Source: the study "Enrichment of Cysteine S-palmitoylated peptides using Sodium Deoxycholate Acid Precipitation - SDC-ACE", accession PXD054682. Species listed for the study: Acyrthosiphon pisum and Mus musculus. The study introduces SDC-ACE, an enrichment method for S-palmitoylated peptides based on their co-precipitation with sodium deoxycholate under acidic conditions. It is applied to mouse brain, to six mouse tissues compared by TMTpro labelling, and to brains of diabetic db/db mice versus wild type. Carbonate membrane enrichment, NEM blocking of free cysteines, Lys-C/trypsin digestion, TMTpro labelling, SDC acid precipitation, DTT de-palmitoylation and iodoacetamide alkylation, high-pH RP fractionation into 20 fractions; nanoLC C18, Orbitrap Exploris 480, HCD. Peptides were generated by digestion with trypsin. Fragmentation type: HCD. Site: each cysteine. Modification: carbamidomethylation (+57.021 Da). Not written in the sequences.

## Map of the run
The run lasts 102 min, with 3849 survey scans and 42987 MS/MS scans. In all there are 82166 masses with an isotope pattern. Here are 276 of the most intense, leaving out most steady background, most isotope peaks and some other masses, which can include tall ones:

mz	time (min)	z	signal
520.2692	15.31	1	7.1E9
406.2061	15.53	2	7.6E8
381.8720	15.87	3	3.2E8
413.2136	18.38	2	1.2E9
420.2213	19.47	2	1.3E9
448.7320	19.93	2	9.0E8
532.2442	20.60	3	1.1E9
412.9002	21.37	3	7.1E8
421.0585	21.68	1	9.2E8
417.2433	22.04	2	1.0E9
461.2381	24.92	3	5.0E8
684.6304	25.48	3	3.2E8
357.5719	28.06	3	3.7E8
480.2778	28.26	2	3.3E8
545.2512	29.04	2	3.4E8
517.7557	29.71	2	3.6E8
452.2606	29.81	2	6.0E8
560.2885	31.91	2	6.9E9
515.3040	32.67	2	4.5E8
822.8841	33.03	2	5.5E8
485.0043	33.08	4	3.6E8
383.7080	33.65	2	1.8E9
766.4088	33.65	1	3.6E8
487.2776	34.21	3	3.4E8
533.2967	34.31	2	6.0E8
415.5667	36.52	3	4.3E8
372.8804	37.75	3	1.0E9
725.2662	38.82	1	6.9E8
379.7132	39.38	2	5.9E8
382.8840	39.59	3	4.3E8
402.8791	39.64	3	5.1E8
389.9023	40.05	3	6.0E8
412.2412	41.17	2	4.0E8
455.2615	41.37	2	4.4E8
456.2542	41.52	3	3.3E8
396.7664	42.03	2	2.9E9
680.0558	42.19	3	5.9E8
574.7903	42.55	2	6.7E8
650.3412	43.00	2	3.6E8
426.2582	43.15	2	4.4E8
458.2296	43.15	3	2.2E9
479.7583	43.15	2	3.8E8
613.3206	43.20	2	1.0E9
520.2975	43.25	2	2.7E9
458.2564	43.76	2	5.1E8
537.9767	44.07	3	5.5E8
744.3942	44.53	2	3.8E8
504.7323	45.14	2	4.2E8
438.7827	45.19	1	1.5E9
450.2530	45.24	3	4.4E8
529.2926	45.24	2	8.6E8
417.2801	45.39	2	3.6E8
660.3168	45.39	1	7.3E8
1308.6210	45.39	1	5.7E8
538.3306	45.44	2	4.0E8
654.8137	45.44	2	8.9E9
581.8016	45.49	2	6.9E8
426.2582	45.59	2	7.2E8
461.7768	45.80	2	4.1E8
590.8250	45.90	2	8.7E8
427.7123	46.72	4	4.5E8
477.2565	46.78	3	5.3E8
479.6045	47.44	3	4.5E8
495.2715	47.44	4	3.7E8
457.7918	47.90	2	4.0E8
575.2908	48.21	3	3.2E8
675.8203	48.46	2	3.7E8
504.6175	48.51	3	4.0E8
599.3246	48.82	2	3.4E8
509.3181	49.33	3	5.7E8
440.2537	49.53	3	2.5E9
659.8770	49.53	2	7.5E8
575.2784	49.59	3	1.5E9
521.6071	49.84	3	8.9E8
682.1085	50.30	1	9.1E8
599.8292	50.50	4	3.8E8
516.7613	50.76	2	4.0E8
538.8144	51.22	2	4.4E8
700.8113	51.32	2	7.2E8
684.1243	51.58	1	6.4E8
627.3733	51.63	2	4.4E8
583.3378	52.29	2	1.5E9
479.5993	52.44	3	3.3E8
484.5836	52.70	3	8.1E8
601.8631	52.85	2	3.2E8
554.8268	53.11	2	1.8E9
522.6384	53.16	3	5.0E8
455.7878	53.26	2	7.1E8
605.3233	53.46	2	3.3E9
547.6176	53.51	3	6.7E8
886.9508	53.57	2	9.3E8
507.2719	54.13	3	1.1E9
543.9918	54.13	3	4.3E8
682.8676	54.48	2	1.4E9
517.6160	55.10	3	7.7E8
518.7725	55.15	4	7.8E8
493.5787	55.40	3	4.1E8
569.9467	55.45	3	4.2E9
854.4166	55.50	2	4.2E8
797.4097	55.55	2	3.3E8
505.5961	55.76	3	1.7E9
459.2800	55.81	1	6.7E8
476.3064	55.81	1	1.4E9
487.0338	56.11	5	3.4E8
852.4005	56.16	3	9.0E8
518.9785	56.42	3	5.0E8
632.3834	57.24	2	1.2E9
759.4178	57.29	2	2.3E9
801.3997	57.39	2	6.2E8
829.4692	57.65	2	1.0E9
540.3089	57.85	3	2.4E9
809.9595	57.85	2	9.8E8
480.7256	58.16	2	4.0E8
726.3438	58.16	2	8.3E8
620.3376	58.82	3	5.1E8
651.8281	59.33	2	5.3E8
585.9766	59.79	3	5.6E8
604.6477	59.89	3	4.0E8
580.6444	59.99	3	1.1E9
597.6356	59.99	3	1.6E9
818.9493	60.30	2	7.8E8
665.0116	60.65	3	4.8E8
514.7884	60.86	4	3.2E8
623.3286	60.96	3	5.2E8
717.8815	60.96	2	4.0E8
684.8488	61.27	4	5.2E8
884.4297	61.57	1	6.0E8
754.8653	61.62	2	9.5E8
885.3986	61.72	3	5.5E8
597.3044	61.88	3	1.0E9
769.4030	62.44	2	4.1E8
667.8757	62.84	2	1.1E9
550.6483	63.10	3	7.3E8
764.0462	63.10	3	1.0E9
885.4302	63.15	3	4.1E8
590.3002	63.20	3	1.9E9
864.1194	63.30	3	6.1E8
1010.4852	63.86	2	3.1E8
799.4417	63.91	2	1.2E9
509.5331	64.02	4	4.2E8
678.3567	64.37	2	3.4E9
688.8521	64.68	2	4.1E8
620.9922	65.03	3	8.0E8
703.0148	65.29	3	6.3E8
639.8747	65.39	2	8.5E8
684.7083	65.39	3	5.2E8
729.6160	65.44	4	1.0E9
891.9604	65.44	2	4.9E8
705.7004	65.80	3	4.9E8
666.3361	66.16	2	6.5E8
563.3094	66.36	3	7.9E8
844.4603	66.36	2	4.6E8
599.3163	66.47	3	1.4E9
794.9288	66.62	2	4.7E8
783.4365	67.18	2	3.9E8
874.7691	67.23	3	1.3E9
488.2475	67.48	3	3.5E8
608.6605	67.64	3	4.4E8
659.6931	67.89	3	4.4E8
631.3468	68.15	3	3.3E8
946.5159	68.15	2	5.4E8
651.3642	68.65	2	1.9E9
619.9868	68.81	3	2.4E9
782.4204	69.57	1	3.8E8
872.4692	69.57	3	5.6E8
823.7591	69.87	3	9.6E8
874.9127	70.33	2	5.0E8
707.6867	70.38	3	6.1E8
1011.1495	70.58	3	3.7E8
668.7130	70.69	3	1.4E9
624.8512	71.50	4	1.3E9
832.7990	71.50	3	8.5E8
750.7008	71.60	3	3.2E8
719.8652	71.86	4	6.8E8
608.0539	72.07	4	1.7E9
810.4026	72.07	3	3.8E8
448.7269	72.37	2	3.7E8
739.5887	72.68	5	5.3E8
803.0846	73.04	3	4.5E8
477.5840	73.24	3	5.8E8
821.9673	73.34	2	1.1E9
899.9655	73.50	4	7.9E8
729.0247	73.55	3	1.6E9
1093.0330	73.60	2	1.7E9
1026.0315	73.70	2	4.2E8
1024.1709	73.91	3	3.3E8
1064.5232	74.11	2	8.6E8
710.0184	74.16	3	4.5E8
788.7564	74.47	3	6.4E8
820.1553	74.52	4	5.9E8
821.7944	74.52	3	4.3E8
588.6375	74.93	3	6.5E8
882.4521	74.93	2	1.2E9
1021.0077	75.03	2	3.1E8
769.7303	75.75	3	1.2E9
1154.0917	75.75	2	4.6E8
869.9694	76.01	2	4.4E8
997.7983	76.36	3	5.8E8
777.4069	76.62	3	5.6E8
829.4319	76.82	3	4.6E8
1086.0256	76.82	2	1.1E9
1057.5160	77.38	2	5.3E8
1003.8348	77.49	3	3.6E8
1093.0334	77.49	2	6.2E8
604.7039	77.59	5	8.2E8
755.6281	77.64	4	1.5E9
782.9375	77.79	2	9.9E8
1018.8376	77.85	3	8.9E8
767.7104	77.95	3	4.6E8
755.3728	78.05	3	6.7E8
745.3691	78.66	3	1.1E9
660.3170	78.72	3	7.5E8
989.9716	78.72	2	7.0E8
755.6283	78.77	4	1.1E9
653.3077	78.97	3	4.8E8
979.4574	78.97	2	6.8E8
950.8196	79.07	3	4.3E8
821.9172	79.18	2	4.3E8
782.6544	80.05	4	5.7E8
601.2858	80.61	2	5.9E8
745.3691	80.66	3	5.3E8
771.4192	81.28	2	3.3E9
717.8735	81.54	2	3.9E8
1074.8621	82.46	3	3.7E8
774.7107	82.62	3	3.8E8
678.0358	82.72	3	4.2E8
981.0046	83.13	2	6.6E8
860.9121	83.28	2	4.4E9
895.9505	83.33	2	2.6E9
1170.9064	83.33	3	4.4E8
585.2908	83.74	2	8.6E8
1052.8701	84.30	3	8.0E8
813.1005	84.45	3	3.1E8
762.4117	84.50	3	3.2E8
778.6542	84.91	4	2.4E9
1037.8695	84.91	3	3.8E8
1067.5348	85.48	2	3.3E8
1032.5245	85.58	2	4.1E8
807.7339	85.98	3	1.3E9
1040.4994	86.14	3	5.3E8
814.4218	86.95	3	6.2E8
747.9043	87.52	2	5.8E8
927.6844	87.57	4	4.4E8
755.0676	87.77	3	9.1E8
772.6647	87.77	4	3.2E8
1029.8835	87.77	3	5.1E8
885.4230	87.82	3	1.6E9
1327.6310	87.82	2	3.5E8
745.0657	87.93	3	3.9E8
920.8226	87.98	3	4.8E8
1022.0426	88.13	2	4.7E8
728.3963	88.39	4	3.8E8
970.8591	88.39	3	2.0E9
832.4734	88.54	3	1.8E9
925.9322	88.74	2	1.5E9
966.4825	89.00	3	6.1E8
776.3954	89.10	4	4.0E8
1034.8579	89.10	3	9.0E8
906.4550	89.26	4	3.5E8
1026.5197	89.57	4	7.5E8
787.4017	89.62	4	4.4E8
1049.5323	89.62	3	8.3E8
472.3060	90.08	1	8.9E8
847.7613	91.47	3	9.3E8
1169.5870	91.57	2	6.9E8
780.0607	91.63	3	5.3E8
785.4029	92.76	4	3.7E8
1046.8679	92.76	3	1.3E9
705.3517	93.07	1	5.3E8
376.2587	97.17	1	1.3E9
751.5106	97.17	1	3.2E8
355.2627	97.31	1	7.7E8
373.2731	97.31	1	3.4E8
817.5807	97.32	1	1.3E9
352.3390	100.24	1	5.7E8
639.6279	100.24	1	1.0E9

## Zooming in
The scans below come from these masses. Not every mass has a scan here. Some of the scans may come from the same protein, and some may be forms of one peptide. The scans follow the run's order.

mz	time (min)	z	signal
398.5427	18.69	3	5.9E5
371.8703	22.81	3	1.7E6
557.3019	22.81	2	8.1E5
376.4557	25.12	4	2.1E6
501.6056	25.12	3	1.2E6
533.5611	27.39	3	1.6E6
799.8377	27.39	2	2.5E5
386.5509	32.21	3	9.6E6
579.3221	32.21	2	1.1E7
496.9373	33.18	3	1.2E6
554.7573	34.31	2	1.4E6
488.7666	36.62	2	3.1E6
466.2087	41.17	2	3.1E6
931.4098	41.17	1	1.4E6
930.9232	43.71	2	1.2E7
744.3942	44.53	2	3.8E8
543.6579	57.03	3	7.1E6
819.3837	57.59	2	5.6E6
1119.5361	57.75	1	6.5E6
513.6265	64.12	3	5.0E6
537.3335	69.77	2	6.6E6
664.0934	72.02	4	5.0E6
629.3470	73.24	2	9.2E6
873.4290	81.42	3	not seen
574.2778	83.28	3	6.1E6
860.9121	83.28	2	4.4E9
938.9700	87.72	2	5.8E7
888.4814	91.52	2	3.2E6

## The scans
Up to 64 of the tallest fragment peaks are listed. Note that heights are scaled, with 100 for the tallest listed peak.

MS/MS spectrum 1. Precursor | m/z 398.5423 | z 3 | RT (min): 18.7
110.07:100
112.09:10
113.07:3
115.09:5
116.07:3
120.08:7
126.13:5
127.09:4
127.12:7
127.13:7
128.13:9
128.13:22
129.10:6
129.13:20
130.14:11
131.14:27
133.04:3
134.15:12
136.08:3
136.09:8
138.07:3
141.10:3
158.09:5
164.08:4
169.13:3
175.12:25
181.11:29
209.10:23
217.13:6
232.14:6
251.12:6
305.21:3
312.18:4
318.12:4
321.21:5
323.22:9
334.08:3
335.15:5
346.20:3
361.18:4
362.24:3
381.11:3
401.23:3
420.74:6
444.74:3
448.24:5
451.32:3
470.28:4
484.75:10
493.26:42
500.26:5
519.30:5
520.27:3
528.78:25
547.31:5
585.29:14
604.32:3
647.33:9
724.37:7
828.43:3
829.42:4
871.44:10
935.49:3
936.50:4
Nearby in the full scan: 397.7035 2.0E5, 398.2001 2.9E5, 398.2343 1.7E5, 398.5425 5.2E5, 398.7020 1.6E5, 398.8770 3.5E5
Peptide matches:
  HAPFRHICR - secure, 99%
Peak labels: 175.12 [y1], 335.15 [y2], 448.24 [y3], 585.29 [y4], 444.74 [y6²⁺], 493.26 [y7²⁺], 528.78 [y8²⁺], 209.10 [b2], 158.09 [y1-NH3], 318.12 [y2-NH3], 724.37 [y5-NH3], 871.44 [y6-NH3], 484.75 [y7-NH3²⁺], 520.27 [y8-NH3²⁺], 181.11 [a2], 401.23 [internal PFR], 110.07 [immonium H], 112.09 [immonium R-NH3], 120.08 [immonium F], 133.04 [immonium C(cam)]

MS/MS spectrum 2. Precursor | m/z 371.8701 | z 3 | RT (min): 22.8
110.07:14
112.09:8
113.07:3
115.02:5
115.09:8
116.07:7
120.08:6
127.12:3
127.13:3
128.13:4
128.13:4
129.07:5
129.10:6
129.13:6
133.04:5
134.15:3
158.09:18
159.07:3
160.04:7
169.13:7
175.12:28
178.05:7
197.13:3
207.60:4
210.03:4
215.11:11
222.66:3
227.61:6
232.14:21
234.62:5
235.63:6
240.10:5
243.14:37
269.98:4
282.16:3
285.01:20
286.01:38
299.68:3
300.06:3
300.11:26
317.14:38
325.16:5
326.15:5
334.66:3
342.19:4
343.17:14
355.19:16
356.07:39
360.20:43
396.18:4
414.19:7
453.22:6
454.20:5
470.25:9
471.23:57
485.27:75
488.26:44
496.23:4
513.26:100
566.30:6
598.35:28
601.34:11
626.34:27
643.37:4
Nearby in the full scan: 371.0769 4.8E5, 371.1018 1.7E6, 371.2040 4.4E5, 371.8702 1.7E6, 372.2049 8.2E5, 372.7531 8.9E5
Peptide matches:
  CRPVLQQGR - secure, 99%
Peak labels: 175.12 [y1], 232.14 [y2], 360.20 [y3], 488.26 [y4], 601.34 [y5], 317.14 [b2], 159.07 [b2²⁺], 414.19 [b3], 207.60 [b3²⁺], 513.26 [b4], 626.34 [b5], 470.25 [b8²⁺], 158.09 [y1-NH3], 215.11 [y2-NH3], 342.19 [y3-H2O], 343.17 [y3-NH3], 471.23 [y4-NH3], 300.11 [b2-NH3], 396.18 [b3-H2O], 496.23 [b4-NH3], 133.04 [a1], 485.27 [a4], 598.35 [a5], 169.13 [internal PV-CO], 197.13 [internal PV], 112.09 [immonium R-NH3]

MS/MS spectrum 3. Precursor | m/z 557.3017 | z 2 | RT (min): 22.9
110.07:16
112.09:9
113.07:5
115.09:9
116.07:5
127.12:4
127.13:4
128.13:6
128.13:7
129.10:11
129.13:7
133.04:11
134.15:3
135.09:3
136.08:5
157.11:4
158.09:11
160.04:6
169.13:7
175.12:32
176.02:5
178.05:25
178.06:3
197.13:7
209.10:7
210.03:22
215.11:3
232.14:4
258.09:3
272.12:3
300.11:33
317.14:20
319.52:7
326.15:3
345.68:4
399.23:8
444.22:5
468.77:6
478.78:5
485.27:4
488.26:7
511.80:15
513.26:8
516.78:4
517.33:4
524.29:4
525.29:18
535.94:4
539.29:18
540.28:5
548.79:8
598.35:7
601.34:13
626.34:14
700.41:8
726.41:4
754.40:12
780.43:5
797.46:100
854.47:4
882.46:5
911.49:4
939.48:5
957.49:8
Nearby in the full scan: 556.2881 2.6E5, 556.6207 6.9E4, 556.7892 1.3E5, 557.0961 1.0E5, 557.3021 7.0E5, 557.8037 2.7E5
Same neutral mass as scan 2, in a different charge state and at about the same time. Shared peaks include that scan's b2, b4, b5, y1, y2, y4 and y5.
Peptide matches:
  CRPVLQQGR - secure, 99%
Peak labels: 175.12 [y1], 232.14 [y2], 488.26 [y4], 601.34 [y5], 700.41 [y6], 797.46 [y7], 399.23 [y7²⁺], 317.14 [b2], 513.26 [b4], 626.34 [b5], 754.40 [b6], 882.46 [b7], 939.48 [b8], 157.11 [y1-H2O], 158.09 [y1-NH3], 215.11 [y2-NH3], 780.43 [y7-NH3], 468.77 [y8-NH3²⁺], 300.11 [b2-NH3], 133.04 [a1], 485.27 [a4], 598.35 [a5], 726.41 [a6], 854.47 [a7], 911.49 [a8], 548.79 [parent-NH3²⁺], 169.13 [internal PV-CO], 197.13 [internal PV], 112.09 [immonium R-NH3]

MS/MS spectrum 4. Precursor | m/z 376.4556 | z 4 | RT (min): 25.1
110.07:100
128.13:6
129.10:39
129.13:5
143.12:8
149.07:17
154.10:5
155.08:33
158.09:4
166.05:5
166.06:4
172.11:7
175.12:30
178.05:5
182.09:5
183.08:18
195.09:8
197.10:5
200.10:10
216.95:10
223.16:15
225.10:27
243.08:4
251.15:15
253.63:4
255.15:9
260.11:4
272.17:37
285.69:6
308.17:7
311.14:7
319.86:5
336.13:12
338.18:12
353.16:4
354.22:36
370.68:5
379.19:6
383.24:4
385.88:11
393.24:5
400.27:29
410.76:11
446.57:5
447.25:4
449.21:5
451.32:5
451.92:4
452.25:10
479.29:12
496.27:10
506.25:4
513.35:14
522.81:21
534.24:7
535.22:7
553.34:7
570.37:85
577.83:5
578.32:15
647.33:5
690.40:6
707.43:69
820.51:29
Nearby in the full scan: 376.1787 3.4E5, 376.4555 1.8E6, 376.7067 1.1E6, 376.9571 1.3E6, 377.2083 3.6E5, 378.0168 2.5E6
Peptide matches:
  MQAQSHLHGIKPR - secure, 99%
Peak labels: 175.12 [y1], 272.17 [y2], 400.27 [y3], 513.35 [y4], 570.37 [y5], 285.69 [y5²⁺], 707.43 [y6], 354.22 [y6²⁺], 820.51 [y7], 410.76 [y7²⁺], 479.29 [y8²⁺], 319.86 [y8³⁺], 522.81 [y9²⁺], 260.11 [b2], 158.09 [y1-NH3], 255.15 [y2-NH3], 383.24 [y3-NH3], 553.34 [y5-NH3], 690.40 [y6-NH3], 577.83 [y10-H2O²⁺], 578.32 [y10-NH3²⁺], 243.08 [b2-NH3], 172.11 [internal QA-CO], 195.09 [internal HG], 197.10 [internal SH-CO], 200.10 [internal QA], 223.16 [internal HL-CO], 225.10 [internal SH], 251.15 [internal HL], 308.17 [internal LHG], 338.18 [internal SHL], 353.16 [internal QSH], 110.07 [immonium H]

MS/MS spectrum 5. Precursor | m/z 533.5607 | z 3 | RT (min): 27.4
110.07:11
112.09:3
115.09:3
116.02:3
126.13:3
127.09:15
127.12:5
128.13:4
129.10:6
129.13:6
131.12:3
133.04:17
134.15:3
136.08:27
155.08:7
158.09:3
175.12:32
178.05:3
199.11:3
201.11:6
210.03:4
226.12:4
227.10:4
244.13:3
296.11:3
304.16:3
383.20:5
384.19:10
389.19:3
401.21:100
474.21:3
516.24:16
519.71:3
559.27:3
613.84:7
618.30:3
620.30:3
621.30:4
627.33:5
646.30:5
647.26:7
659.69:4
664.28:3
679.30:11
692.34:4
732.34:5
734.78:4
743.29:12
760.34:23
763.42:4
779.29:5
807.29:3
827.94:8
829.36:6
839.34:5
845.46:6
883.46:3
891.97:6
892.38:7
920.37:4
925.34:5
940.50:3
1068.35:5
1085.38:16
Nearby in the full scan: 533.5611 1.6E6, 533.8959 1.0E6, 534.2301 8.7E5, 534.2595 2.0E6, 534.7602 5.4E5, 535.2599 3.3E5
Peptide matches:
  ICRESNCYDPER - secure, 99%
Peak labels: 175.12 [y1], 304.16 [y2], 401.21 [y3], 201.11 [y3²⁺], 516.24 [y4], 679.30 [y5], 839.34 [y6], 743.29 [y11²⁺], 559.27 [b4], 646.30 [b5], 760.34 [b6], 920.37 [b7], 158.09 [y1-NH3], 383.20 [y3-H2O], 384.19 [y3-NH3], 734.78 [y11-NH3²⁺], 618.30 [a5], 732.34 [a6], 892.38 [a7], 199.11 [internal PE-CO], 227.10 [internal PE], 112.09 [immonium R-NH3], 133.04 [immonium C(cam)], 136.08 [immonium Y]

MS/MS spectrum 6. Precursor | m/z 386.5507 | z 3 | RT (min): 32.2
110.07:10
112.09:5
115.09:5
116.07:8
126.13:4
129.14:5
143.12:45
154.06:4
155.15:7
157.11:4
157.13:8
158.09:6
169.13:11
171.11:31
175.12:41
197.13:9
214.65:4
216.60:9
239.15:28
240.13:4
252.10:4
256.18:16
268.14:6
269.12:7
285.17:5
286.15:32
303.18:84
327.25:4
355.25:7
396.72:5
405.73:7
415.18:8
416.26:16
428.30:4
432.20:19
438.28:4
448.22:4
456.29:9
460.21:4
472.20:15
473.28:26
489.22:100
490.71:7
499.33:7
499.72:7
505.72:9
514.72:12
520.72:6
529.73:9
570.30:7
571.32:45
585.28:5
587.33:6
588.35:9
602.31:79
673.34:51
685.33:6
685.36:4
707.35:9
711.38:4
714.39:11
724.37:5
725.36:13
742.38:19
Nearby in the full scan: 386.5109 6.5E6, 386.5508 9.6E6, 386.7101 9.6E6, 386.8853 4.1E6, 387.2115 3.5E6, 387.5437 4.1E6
Peptide matches:
  VRVTDNGLQR - secure, 99%
Peak labels: 175.12 [y1], 303.18 [y2], 416.26 [y3], 473.28 [y4], 587.33 [y5], 256.18 [b2], 355.25 [b3], 456.29 [b4], 571.32 [b5], 685.36 [b6], 742.38 [b7], 157.11 [y1-H2O], 158.09 [y1-NH3], 285.17 [y2-H2O], 286.15 [y2-NH3], 570.30 [y5-NH3], 685.33 [y6-NH3], 239.15 [b2-NH3], 438.28 [b4-H2O], 724.37 [b7-H2O], 725.36 [b7-NH3], 327.25 [a3], 428.30 [a4], 714.39 [a7], 112.09 [immonium R-NH3]

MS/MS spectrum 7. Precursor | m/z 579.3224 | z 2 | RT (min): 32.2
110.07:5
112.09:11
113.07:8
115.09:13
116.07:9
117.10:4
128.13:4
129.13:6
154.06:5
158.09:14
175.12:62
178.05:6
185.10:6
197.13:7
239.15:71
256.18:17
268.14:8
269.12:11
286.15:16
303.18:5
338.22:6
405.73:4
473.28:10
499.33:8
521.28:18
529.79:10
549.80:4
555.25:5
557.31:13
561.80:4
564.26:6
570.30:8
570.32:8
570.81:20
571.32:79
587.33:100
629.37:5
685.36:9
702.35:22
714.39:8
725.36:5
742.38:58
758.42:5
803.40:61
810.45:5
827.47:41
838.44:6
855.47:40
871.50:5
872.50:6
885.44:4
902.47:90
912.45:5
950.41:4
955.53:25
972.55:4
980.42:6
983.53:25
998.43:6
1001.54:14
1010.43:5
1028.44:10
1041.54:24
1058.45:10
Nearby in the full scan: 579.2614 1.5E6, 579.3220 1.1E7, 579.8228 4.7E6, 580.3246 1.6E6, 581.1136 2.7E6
Same neutral mass as scan 6, at another charge and at about the same time. Recurring here: that scan's b2, b5, b6, b7, y1, y2, y4 and y5.
Peptide matches:
  VRVTDNGLQR - secure, 99%
Peak labels: 175.12 [y1], 303.18 [y2], 473.28 [y4], 587.33 [y5], 702.35 [y6], 803.40 [y7], 902.47 [y8], 529.79 [y9²⁺], 256.18 [b2], 571.32 [b5], 685.36 [b6], 742.38 [b7], 855.47 [b8], 983.53 [b9], 158.09 [y1-NH3], 286.15 [y2-NH3], 570.30 [y5-NH3], 885.44 [y8-NH3], 1041.54 [y9-NH3], 521.28 [y9-NH3²⁺], 239.15 [b2-NH3], 338.22 [b3-NH3], 725.36 [b7-NH3], 838.44 [b8-NH3], 714.39 [a7], 827.47 [a8], 955.53 [a9], 570.32 [parent-H2O²⁺], 570.81 [parent-NH3²⁺], 112.09 [immonium R-NH3]

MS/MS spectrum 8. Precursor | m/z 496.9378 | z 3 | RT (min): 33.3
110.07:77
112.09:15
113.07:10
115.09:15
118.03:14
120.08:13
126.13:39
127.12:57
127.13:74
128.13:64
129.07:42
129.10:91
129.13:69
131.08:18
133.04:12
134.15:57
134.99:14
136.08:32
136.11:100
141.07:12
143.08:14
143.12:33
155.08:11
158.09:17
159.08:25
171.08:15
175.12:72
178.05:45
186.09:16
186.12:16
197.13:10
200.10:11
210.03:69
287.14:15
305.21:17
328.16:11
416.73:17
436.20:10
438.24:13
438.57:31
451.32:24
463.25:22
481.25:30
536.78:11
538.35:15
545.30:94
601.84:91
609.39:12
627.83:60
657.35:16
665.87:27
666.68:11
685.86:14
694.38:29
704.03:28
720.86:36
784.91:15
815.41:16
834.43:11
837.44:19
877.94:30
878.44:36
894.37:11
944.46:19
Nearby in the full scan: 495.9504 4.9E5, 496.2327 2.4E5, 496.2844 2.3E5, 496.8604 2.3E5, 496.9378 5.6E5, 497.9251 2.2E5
Peptide matches:
  TGQIKEVERICR - secure, 99%
Peak labels: 175.12 [y1], 416.73 [y6²⁺], 481.25 [y7²⁺], 545.30 [y8²⁺], 601.84 [y9²⁺], 665.87 [y10²⁺], 694.38 [y11²⁺], 463.25 [y11³⁺], 159.08 [b2], 287.14 [b3], 657.35 [b6], 158.09 [y1-NH3], 815.41 [y6-NH3], 944.46 [y7-NH3], 536.78 [y8-NH3²⁺], 685.86 [y11-NH3²⁺], 141.07 [b2-H2O], 131.08 [a2], 112.09 [immonium R-NH3], 133.04 [immonium C(cam)]

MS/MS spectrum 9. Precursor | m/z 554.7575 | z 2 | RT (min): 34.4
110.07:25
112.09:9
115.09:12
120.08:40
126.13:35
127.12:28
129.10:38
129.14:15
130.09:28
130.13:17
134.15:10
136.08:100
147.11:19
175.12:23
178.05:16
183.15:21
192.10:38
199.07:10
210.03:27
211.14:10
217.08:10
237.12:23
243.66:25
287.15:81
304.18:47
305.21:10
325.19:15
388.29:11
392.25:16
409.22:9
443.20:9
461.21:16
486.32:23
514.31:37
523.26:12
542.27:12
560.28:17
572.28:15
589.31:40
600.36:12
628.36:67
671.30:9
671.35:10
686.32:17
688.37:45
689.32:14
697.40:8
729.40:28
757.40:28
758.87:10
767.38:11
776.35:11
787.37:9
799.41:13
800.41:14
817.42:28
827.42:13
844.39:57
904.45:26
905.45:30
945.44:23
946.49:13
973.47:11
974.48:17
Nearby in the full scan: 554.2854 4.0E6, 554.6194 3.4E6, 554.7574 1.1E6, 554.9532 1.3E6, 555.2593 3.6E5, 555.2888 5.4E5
Peptide matches:
  YTGTYNAYR - secure, 99%
Peak labels: 175.12 [y1], 409.22 [y3], 523.26 [y4], 686.32 [y5], 787.37 [y6], 844.39 [y7], 945.44 [y8], 237.12 [a2], 112.09 [immonium R-NH3], 136.08 [immonium Y]
Probable second peptide in the scan: FRPLNESEVNRGDK [z=3] - 147.11 [y1], 304.18 [b2], 514.31 [b4], 589.31 [y5], 628.36 [b5], 688.37 [y6], 757.40 [b6], 817.42 [y7], 904.45 [y8], 973.47 [b8]

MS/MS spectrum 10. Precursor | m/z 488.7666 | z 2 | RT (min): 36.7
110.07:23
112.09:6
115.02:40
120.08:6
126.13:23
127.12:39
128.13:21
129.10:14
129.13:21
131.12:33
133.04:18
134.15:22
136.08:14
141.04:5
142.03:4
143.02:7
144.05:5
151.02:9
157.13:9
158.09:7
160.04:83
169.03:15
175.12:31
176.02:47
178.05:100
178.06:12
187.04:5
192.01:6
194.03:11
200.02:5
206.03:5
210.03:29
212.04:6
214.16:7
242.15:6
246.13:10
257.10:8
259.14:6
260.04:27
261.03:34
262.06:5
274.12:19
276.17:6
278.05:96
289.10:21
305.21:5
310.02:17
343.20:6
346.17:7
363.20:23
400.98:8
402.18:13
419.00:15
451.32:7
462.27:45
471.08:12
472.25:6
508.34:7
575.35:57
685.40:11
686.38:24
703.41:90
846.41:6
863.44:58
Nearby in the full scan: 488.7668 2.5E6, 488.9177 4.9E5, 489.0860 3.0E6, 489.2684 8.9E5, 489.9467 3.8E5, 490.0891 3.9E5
Peptide matches:
  ICQIVSTR - secure, 99%
Peak labels: 175.12 [y1], 276.17 [y2], 363.20 [y3], 462.27 [y4], 575.35 [y5], 703.41 [y6], 863.44 [y7], 274.12 [b2], 402.18 [b3], 158.09 [y1-NH3], 259.14 [y2-NH3], 346.17 [y3-NH3], 685.40 [y6-H2O], 686.38 [y6-NH3], 343.20 [y6-H2O²⁺], 846.41 [y7-NH3], 246.13 [a2], 112.09 [immonium R-NH3], 133.04 [immonium C(cam)]

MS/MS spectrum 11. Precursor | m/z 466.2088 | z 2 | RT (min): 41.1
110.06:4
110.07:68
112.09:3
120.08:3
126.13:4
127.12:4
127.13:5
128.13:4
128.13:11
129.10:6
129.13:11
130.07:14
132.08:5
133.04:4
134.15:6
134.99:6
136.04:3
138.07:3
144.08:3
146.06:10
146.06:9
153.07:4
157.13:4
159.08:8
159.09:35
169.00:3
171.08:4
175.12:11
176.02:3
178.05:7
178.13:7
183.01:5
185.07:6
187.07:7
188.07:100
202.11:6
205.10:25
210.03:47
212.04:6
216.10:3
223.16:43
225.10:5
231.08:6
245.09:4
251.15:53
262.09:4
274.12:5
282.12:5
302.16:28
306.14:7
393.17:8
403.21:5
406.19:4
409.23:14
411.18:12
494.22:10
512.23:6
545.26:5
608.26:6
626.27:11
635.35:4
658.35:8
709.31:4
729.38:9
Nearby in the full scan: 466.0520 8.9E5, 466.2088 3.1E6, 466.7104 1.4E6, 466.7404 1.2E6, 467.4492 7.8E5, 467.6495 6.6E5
Peptide matches:
  HLCTNTW - secure, 98%
Peak labels: 205.10 [y1], 306.14 [y2], 251.15 [b2], 411.18 [b3], 512.23 [b4], 626.27 [b5], 393.17 [b3-H2O], 494.22 [b4-H2O], 608.26 [b5-H2O], 709.31 [b6-H2O], 223.16 [a2], 110.07 [immonium H], 133.04 [immonium C(cam)], 159.09 [immonium W]

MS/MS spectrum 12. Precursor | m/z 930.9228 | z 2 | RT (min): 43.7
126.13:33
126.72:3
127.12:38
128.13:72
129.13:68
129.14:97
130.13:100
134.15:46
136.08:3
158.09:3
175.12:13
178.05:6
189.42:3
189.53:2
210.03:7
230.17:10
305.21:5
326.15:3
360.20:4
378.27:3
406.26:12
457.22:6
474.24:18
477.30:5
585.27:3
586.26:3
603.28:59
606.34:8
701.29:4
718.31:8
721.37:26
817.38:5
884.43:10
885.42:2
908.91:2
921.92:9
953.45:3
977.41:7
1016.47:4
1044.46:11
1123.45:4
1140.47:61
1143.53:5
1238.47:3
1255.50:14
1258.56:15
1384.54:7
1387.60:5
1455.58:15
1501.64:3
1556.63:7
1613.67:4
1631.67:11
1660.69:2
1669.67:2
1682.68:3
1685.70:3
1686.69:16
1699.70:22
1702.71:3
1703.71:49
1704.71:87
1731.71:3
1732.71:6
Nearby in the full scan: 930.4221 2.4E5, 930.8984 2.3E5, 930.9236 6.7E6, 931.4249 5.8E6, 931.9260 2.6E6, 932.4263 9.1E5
Peptide matches: no peptide assigned

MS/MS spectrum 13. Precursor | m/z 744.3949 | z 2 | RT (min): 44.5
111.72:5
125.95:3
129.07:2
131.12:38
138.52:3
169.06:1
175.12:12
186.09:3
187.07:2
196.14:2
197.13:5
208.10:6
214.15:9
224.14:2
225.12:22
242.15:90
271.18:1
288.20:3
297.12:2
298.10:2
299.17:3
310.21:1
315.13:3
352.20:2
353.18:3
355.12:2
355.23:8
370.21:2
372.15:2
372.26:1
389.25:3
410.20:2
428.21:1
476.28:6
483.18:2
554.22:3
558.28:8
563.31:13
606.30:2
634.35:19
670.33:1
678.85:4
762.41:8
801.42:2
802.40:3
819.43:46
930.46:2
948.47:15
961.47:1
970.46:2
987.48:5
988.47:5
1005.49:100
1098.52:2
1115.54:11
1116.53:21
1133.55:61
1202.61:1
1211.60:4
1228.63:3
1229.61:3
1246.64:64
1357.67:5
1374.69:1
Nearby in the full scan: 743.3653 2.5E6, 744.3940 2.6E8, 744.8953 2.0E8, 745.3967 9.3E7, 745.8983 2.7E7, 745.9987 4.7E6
Peptide matches:
  LQIQGEGQASSTIR - secure, 99%
Peak labels: 175.12 [y1], 288.20 [y2], 389.25 [y3], 476.28 [y4], 563.31 [y5], 634.35 [y6], 762.41 [y7], 819.43 [y8], 948.47 [y9], 1005.49 [y10], 1133.55 [y11], 1246.64 [y12], 1374.69 [y13], 242.15 [b2], 355.23 [b3], 271.18 [y2-NH3], 801.42 [y8-H2O], 802.40 [y8-NH3], 930.46 [y9-H2O], 987.48 [y10-H2O], 988.47 [y10-NH3], 1115.54 [y11-H2O], 1116.53 [y11-NH3], 558.28 [y11-H2O²⁺], 1228.63 [y12-H2O], 1229.61 [y12-NH3], 1357.67 [y13-NH3], 678.85 [y13-H2O²⁺], 224.14 [b2-H2O], 225.12 [b2-NH3], 214.15 [a2], 169.06 [internal GE-H2O], 186.09 [internal QG], 187.07 [internal GE], 297.12 [internal QGE-H2O], 299.17 [internal IQG], 315.13 [internal QGE], 370.21 [internal QIQ], 372.15 [internal QGEG], 428.21 [internal IQGE]

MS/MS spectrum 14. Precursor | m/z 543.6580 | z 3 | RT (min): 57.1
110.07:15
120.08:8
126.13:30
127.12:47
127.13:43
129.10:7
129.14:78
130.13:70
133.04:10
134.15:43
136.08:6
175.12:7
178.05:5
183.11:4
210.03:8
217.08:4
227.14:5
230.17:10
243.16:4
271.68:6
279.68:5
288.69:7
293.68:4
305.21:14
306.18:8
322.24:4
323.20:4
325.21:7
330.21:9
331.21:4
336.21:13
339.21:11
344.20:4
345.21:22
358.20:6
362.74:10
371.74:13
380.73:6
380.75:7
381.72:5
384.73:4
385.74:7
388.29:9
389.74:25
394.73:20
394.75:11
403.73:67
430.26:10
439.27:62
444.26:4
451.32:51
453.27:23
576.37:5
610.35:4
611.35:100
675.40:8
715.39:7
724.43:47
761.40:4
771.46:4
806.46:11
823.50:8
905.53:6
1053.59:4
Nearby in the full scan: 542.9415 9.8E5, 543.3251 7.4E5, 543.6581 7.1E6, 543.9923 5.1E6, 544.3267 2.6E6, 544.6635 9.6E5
Peptide matches: no peptide assigned

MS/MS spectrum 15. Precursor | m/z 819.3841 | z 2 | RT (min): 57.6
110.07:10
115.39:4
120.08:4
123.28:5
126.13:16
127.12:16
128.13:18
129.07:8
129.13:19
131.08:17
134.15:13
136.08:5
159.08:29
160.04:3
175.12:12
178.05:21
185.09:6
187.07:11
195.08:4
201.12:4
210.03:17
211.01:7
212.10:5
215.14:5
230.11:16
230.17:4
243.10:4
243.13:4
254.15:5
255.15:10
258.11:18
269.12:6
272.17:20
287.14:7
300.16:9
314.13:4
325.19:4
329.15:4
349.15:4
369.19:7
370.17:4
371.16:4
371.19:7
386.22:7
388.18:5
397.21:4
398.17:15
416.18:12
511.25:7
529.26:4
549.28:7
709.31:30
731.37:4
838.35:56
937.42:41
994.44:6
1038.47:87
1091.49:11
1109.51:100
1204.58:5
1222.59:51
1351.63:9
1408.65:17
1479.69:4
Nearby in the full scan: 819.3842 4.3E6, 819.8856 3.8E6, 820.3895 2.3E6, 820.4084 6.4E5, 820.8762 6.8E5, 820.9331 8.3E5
Peptide matches:
  SAAGELATVECYNPR - secure, 99%
Peak labels: 175.12 [y1], 272.17 [y2], 386.22 [y3], 549.28 [y4], 709.31 [y5], 838.35 [y6], 937.42 [y7], 1038.47 [y8], 1109.51 [y9], 1222.59 [y10], 1351.63 [y11], 1408.65 [y12], 1479.69 [y13], 159.08 [b2], 230.11 [b3], 287.14 [b4], 416.18 [b5], 529.26 [b6], 255.15 [y2-NH3], 369.19 [y3-NH3], 1091.49 [y9-H2O], 1204.58 [y10-H2O], 212.10 [b3-H2O], 269.12 [b4-H2O], 398.17 [b5-H2O], 511.25 [b6-H2O], 131.08 [a2], 388.18 [a5], 129.07 [internal AG], 187.07 [internal GE], 201.12 [internal TV], 215.14 [internal EL-CO], 243.13 [internal EL], 258.11 [internal AGE], 300.16 [internal GEL], 329.15 [internal AAGE], 371.19 [internal AGEL], 136.08 [immonium Y]

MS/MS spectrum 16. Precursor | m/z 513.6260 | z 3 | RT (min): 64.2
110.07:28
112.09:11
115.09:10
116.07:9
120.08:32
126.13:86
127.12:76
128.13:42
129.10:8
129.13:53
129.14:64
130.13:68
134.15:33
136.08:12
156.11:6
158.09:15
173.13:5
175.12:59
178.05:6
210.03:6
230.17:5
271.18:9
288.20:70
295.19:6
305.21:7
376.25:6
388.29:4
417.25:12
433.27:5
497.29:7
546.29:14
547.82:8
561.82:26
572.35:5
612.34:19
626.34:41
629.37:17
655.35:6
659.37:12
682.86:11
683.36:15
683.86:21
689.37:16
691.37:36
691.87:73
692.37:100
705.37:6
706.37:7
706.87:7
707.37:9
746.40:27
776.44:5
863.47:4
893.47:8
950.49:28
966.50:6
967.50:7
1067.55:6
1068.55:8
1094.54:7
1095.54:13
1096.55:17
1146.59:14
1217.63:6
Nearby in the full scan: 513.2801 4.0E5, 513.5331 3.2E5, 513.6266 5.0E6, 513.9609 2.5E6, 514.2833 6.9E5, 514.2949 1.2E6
Peptide matches: unidentified

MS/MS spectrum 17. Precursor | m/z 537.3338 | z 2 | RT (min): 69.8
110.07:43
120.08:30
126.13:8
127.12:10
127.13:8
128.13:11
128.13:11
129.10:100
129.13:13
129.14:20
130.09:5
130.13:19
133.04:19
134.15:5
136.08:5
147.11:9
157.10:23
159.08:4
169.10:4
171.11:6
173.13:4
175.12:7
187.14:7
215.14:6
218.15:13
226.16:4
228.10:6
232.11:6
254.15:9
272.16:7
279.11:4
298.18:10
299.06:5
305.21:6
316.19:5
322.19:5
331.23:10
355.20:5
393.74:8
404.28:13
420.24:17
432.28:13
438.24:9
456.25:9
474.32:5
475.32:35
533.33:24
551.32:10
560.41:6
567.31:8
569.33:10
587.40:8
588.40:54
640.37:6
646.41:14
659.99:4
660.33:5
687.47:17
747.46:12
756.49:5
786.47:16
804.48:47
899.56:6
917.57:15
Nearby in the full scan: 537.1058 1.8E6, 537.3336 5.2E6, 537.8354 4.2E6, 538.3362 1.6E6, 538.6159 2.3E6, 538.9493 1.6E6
Peptide matches:
  GVLGTITTLAK - secure, 99%
Peak labels: 147.11 [y1], 218.15 [y2], 331.23 [y3], 432.28 [y4], 533.33 [y5], 646.41 [y6], 747.46 [y7], 804.48 [y8], 917.57 [y9], 157.10 [b2], 130.09 [y1-NH3], 786.47 [y8-H2O], 393.74 [y8-H2O²⁺], 899.56 [y9-H2O], 129.10 [a2], 254.15 [internal LGT-H2O], 272.16 [internal LGT], 298.18 [internal TIT-H2O], 316.19 [internal TIT]

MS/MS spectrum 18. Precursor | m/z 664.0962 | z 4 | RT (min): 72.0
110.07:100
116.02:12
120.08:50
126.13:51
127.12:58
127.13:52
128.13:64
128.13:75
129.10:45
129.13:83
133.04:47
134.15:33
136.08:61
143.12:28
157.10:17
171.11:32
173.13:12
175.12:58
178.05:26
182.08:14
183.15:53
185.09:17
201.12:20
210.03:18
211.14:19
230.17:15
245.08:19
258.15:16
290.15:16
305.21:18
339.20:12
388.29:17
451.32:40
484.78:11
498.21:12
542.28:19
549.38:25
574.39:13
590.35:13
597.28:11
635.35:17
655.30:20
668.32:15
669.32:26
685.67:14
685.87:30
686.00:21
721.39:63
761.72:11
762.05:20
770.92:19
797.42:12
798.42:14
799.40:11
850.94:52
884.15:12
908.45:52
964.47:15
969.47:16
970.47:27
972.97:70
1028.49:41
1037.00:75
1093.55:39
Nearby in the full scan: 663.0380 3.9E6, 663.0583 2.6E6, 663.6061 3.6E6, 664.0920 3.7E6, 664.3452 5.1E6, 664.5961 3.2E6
Peptide matches:
  LGLSPLQEDCVATHRICQIVSTR - secure, 99%
Peak labels: 175.12 [y1], 635.35 [y10²⁺], 685.87 [y11²⁺], 721.39 [y12²⁺], 770.92 [y13²⁺], 850.94 [y14²⁺], 908.45 [y15²⁺], 972.97 [y16²⁺], 1037.00 [y17²⁺], 1093.55 [y18²⁺], 761.72 [y19³⁺], 171.11 [b2], 964.47 [y16-NH3²⁺], 1028.49 [y17-NH3²⁺], 143.12 [a2], 258.15 [internal GLS], 339.20 [internal PLQ], 110.07 [immonium H], 133.04 [immonium C(cam)], 762.05 [y19³⁺ 13C]

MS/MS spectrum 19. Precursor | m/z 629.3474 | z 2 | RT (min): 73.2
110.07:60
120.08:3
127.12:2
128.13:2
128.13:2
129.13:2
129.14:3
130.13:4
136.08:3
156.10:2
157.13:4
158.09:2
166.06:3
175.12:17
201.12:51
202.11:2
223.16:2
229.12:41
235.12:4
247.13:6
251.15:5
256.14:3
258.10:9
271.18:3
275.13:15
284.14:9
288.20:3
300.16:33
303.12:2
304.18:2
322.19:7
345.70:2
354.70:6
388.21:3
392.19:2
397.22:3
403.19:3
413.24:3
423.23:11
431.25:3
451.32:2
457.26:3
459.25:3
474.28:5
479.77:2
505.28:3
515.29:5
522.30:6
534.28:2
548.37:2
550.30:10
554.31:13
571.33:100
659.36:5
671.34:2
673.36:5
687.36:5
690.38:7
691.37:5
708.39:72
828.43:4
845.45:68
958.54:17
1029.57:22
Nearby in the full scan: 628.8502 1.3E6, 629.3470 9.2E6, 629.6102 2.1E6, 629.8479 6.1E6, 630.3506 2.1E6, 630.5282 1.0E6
Peptide matches:
  DIAIHHPWIR - secure, 99%
Peak labels: 175.12 [y1], 288.20 [y2], 474.28 [y3], 571.33 [y4], 708.39 [y5], 354.70 [y5²⁺], 845.45 [y6], 423.23 [y6²⁺], 958.54 [y7], 479.77 [y7²⁺], 1029.57 [y8], 515.29 [y8²⁺], 229.12 [b2], 300.16 [b3], 413.24 [b4], 550.30 [b5], 687.36 [b6], 158.09 [y1-NH3], 271.18 [y2-NH3], 457.26 [y3-NH3], 554.31 [y4-NH3], 691.37 [y5-NH3], 828.43 [y6-NH3], 201.12 [a2], 522.30 [a5], 659.36 [a6], 223.16 [internal IH-CO], 235.12 [internal HP], 247.13 [internal HH-CO], 251.15 [internal IH], 256.14 [internal PW-CO], 275.13 [internal HH], 284.14 [internal PW], 322.19 [internal AIH], 388.21 [internal IHH], 397.22 [internal PWI], 459.25 [internal AIHH], 534.28 [internal HPWI], 110.07 [immonium H]

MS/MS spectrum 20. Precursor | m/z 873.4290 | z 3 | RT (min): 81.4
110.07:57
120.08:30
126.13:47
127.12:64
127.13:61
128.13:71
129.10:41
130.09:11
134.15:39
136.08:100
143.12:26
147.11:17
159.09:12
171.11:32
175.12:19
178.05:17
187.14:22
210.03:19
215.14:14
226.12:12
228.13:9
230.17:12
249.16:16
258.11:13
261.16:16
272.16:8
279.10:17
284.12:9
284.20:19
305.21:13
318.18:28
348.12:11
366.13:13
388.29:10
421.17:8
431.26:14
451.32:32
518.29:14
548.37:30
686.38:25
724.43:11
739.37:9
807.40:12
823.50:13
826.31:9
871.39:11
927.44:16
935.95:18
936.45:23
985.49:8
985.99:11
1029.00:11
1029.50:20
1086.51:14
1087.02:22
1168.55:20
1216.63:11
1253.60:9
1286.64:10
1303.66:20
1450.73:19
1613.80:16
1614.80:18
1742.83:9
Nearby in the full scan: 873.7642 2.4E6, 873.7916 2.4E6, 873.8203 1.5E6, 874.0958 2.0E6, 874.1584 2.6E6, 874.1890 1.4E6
Peptide matches:
  IGLYDSVQEYFSSGRETPASLGNK - secure, 99%
Peak labels: 147.11 [y1], 261.16 [y2], 318.18 [y3], 431.26 [y4], 518.29 [y5], 686.38 [y7], 1216.63 [y12], 1303.66 [y13], 1450.73 [y14], 1613.80 [y15], 807.40 [y15²⁺], 1742.83 [y16], 935.95 [y17²⁺], 985.49 [y18²⁺], 1029.00 [y19²⁺], 1086.51 [y20²⁺], 171.11 [b2], 284.20 [b3], 1168.55 [b10], 129.10 [y1-H2O], 130.09 [y1-NH3], 1286.64 [y13-NH3], 927.44 [y17-NH3²⁺], 143.12 [a2], 272.16 [internal ASL], 348.12 [internal YDS-H2O], 366.13 [internal YDS], 421.17 [internal QEY], 120.08 [immonium F], 136.08 [immonium Y], 936.45 [y17²⁺ 13C], 985.99 [y18²⁺ 13C], 1029.50 [y19²⁺ 13C], 1087.02 [y20²⁺ 13C], 1614.80 [y15 13C]

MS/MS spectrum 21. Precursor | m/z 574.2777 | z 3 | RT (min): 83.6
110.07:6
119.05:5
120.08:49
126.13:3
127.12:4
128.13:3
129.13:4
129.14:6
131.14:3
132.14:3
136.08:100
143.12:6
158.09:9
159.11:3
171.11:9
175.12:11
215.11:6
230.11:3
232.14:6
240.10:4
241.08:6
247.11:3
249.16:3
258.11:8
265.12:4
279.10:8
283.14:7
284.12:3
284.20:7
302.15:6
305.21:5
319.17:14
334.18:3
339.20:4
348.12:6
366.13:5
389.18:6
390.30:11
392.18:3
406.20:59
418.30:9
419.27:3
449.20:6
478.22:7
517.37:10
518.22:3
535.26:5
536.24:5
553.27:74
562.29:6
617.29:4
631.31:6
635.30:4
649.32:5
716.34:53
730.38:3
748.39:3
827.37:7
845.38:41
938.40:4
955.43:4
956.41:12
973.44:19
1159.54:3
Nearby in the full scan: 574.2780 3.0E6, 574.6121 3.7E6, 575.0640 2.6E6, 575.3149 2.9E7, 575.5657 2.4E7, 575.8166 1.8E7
Relative to scan 20, this peptide measures about 897.45 Da lighter. The peaks in common include that scan's b2 and b3. Shifted by that mass: that scan's y12 to 319.17 (y3 here), y13 to 406.20 (y4 here), y14 to 553.27 (y5 here), y15 to 716.34 (y6 here), y16 to 845.38 (y7 here).
Peptide matches:
  IGLYDSVQEYFSSGR - secure, 99%
Peak labels: 175.12 [y1], 232.14 [y2], 319.17 [y3], 406.20 [y4], 553.27 [y5], 716.34 [y6], 845.38 [y7], 973.44 [y8], 1159.54 [y10], 171.11 [b2], 284.20 [b3], 562.29 [b5], 649.32 [b6], 748.39 [b7], 158.09 [y1-NH3], 215.11 [y2-NH3], 302.15 [y3-NH3], 389.18 [y4-NH3], 535.26 [y5-H2O], 536.24 [y5-NH3], 827.37 [y7-H2O], 955.43 [y8-H2O], 956.41 [y8-NH3], 478.22 [y8-H2O²⁺], 631.31 [b6-H2O], 730.38 [b7-H2O], 143.12 [a2], 230.11 [internal QE-CO], 240.10 [internal QE-H2O], 258.11 [internal QE], 279.10 [internal YD], 334.18 [internal GLY], 348.12 [internal YDS-H2O], 366.13 [internal YDS], 392.18 [internal LYD], 449.20 [internal GLYD], 120.08 [immonium F], 136.08 [immonium Y]

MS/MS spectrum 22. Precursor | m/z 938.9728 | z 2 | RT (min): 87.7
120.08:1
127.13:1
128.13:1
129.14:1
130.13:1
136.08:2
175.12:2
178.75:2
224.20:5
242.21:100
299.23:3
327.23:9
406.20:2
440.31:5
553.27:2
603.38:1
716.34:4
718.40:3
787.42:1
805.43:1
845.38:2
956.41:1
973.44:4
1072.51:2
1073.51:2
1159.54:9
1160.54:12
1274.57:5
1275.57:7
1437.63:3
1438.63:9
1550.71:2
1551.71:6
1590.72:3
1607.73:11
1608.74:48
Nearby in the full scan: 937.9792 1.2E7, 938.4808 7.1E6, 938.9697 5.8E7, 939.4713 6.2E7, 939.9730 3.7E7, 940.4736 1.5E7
Compared with scan 21, this peptide measures about 156.12 Da heavier. The peaks in common include that scan's y1, y4, y5, y6, y7, y8 and y10.
Peptide matches:
  RIGLYDSVQEYFSSGR - probable, 90%
Peak labels: 175.12 [y1], 406.20 [y4], 553.27 [y5], 716.34 [y6], 845.38 [y7], 973.44 [y8], 1072.51 [y9], 1159.54 [y10], 1274.57 [y11], 1437.63 [y12], 1550.71 [y13], 1607.73 [y14], 956.41 [y8-NH3], 120.08 [immonium F], 136.08 [immonium Y], 1073.51 [y9 13C], 1160.54 [y10 13C], 1275.57 [y11 13C]

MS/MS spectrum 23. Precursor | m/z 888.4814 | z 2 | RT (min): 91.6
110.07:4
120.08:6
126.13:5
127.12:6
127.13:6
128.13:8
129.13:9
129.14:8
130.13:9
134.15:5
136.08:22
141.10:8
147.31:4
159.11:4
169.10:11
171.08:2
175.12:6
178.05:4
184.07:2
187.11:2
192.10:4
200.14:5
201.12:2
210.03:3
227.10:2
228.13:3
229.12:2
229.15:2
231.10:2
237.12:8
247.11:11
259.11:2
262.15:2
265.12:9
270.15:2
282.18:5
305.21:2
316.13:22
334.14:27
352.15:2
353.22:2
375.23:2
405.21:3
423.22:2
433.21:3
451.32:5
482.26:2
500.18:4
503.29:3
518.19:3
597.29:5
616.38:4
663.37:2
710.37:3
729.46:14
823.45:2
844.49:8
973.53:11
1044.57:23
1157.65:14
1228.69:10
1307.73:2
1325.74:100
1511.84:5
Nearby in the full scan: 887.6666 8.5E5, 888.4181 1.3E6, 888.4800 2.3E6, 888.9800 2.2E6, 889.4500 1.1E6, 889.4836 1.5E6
Peptide matches:
  YTSVPALAEDILQLSR - secure, 99%
Peak labels: 175.12 [y1], 262.15 [y2], 375.23 [y3], 503.29 [y4], 616.38 [y5], 729.46 [y6], 844.49 [y7], 973.53 [y8], 1044.57 [y9], 1157.65 [y10], 1228.69 [y11], 1325.74 [y12], 663.37 [y12²⁺], 1511.84 [y14], 265.12 [b2], 352.15 [b3], 1307.73 [y12-H2O], 247.11 [b2-H2O], 334.14 [b3-H2O], 433.21 [b4-H2O], 237.12 [a2], 141.10 [internal PA-CO], 159.11 [internal SV-CO], 169.10 [internal PA], 187.11 [internal SV], 201.12 [internal LS], 229.12 [internal DI], 282.18 [internal PAL], 353.22 [internal PALA], 482.26 [internal PALAE], 597.29 [internal PALAED], 136.08 [immonium Y]

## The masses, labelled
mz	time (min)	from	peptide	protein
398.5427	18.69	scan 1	HAPFRHICR	Itpr1
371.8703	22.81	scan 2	CRPVLQQGR	Cltc
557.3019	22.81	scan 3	CRPVLQQGR	Cltc
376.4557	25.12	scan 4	MQAQSHLHGIKPR	Ucp1
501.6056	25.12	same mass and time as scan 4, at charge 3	MQAQSHLHGIKPR	Ucp1
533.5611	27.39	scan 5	ICRESNCYDPER	Cltc
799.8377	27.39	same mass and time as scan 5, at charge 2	ICRESNCYDPER	Cltc
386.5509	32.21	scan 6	VRVTDNGLQR	Hk2
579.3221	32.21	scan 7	VRVTDNGLQR	Hk2
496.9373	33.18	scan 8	TGQIKEVERICR	Cltc
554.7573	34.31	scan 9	YTGTYNAYR	Ucp1
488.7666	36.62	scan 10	ICQIVSTR	Hk2
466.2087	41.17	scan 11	HLCTNTW	Itpr1 (or a close relative)
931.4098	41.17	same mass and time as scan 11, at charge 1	HLCTNTW	Itpr1 (or a close relative)
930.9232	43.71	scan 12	unknown	-
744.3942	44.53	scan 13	LQIQGEGQASSTIR	Ucp1
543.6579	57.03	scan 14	unknown	-
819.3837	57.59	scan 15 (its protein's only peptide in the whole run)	SAAGELATVECYNPR	Klhl9 (rests on one peptide)
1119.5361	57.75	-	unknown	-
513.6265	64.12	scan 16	unknown	-
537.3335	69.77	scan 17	GVLGTITTLAK	Ucp1
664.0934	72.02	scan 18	LGLSPLQEDCVATHRICQIVSTR	Hk2
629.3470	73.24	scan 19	DIAIHHPWIR	Cryab
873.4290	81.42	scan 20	IGLYDSVQEYFSSGRETPASLGNK	Ucp1
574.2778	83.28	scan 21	IGLYDSVQEYFSSGR	Ucp1
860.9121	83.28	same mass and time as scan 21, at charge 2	IGLYDSVQEYFSSGR	Ucp1
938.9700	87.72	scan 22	RIGLYDSVQEYFSSGR	Ucp1
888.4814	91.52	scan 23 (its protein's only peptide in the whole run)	YTSVPALAEDILQLSR	Miga2 (rests on one peptide)

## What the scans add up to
- Scans 1 and 11: 2 peptides of Inositol 1,4,5-trisphosphate-gated calcium channel ITPR1 (Itpr1, P11881). These scans cover residues 392-398 and 546-554 of its 2749 residues. 1 of the peptides could also come from a close relative.
- Scans 2, 3, 5 and 8: 3 peptides of Clathrin heavy chain 1 (Cltc, Q68FD5). These scans cover residues 436-444 and 738-758 of its 1675 residues.
- Scans 4, 9, 13, 17, 20, 21 and 22: 7 peptides of Mitochondrial brown fat uncoupling protein 1 (Ucp1, P12242). These scans cover residues 41-54, 57-67, 92-116 and 141-162 of its 307 residues.
- Scans 6, 7, 10 and 18: 3 peptides of Hexokinase-2 (Hk2, O08528). These scans cover residues 95-104 and 359-381 of its 917 residues.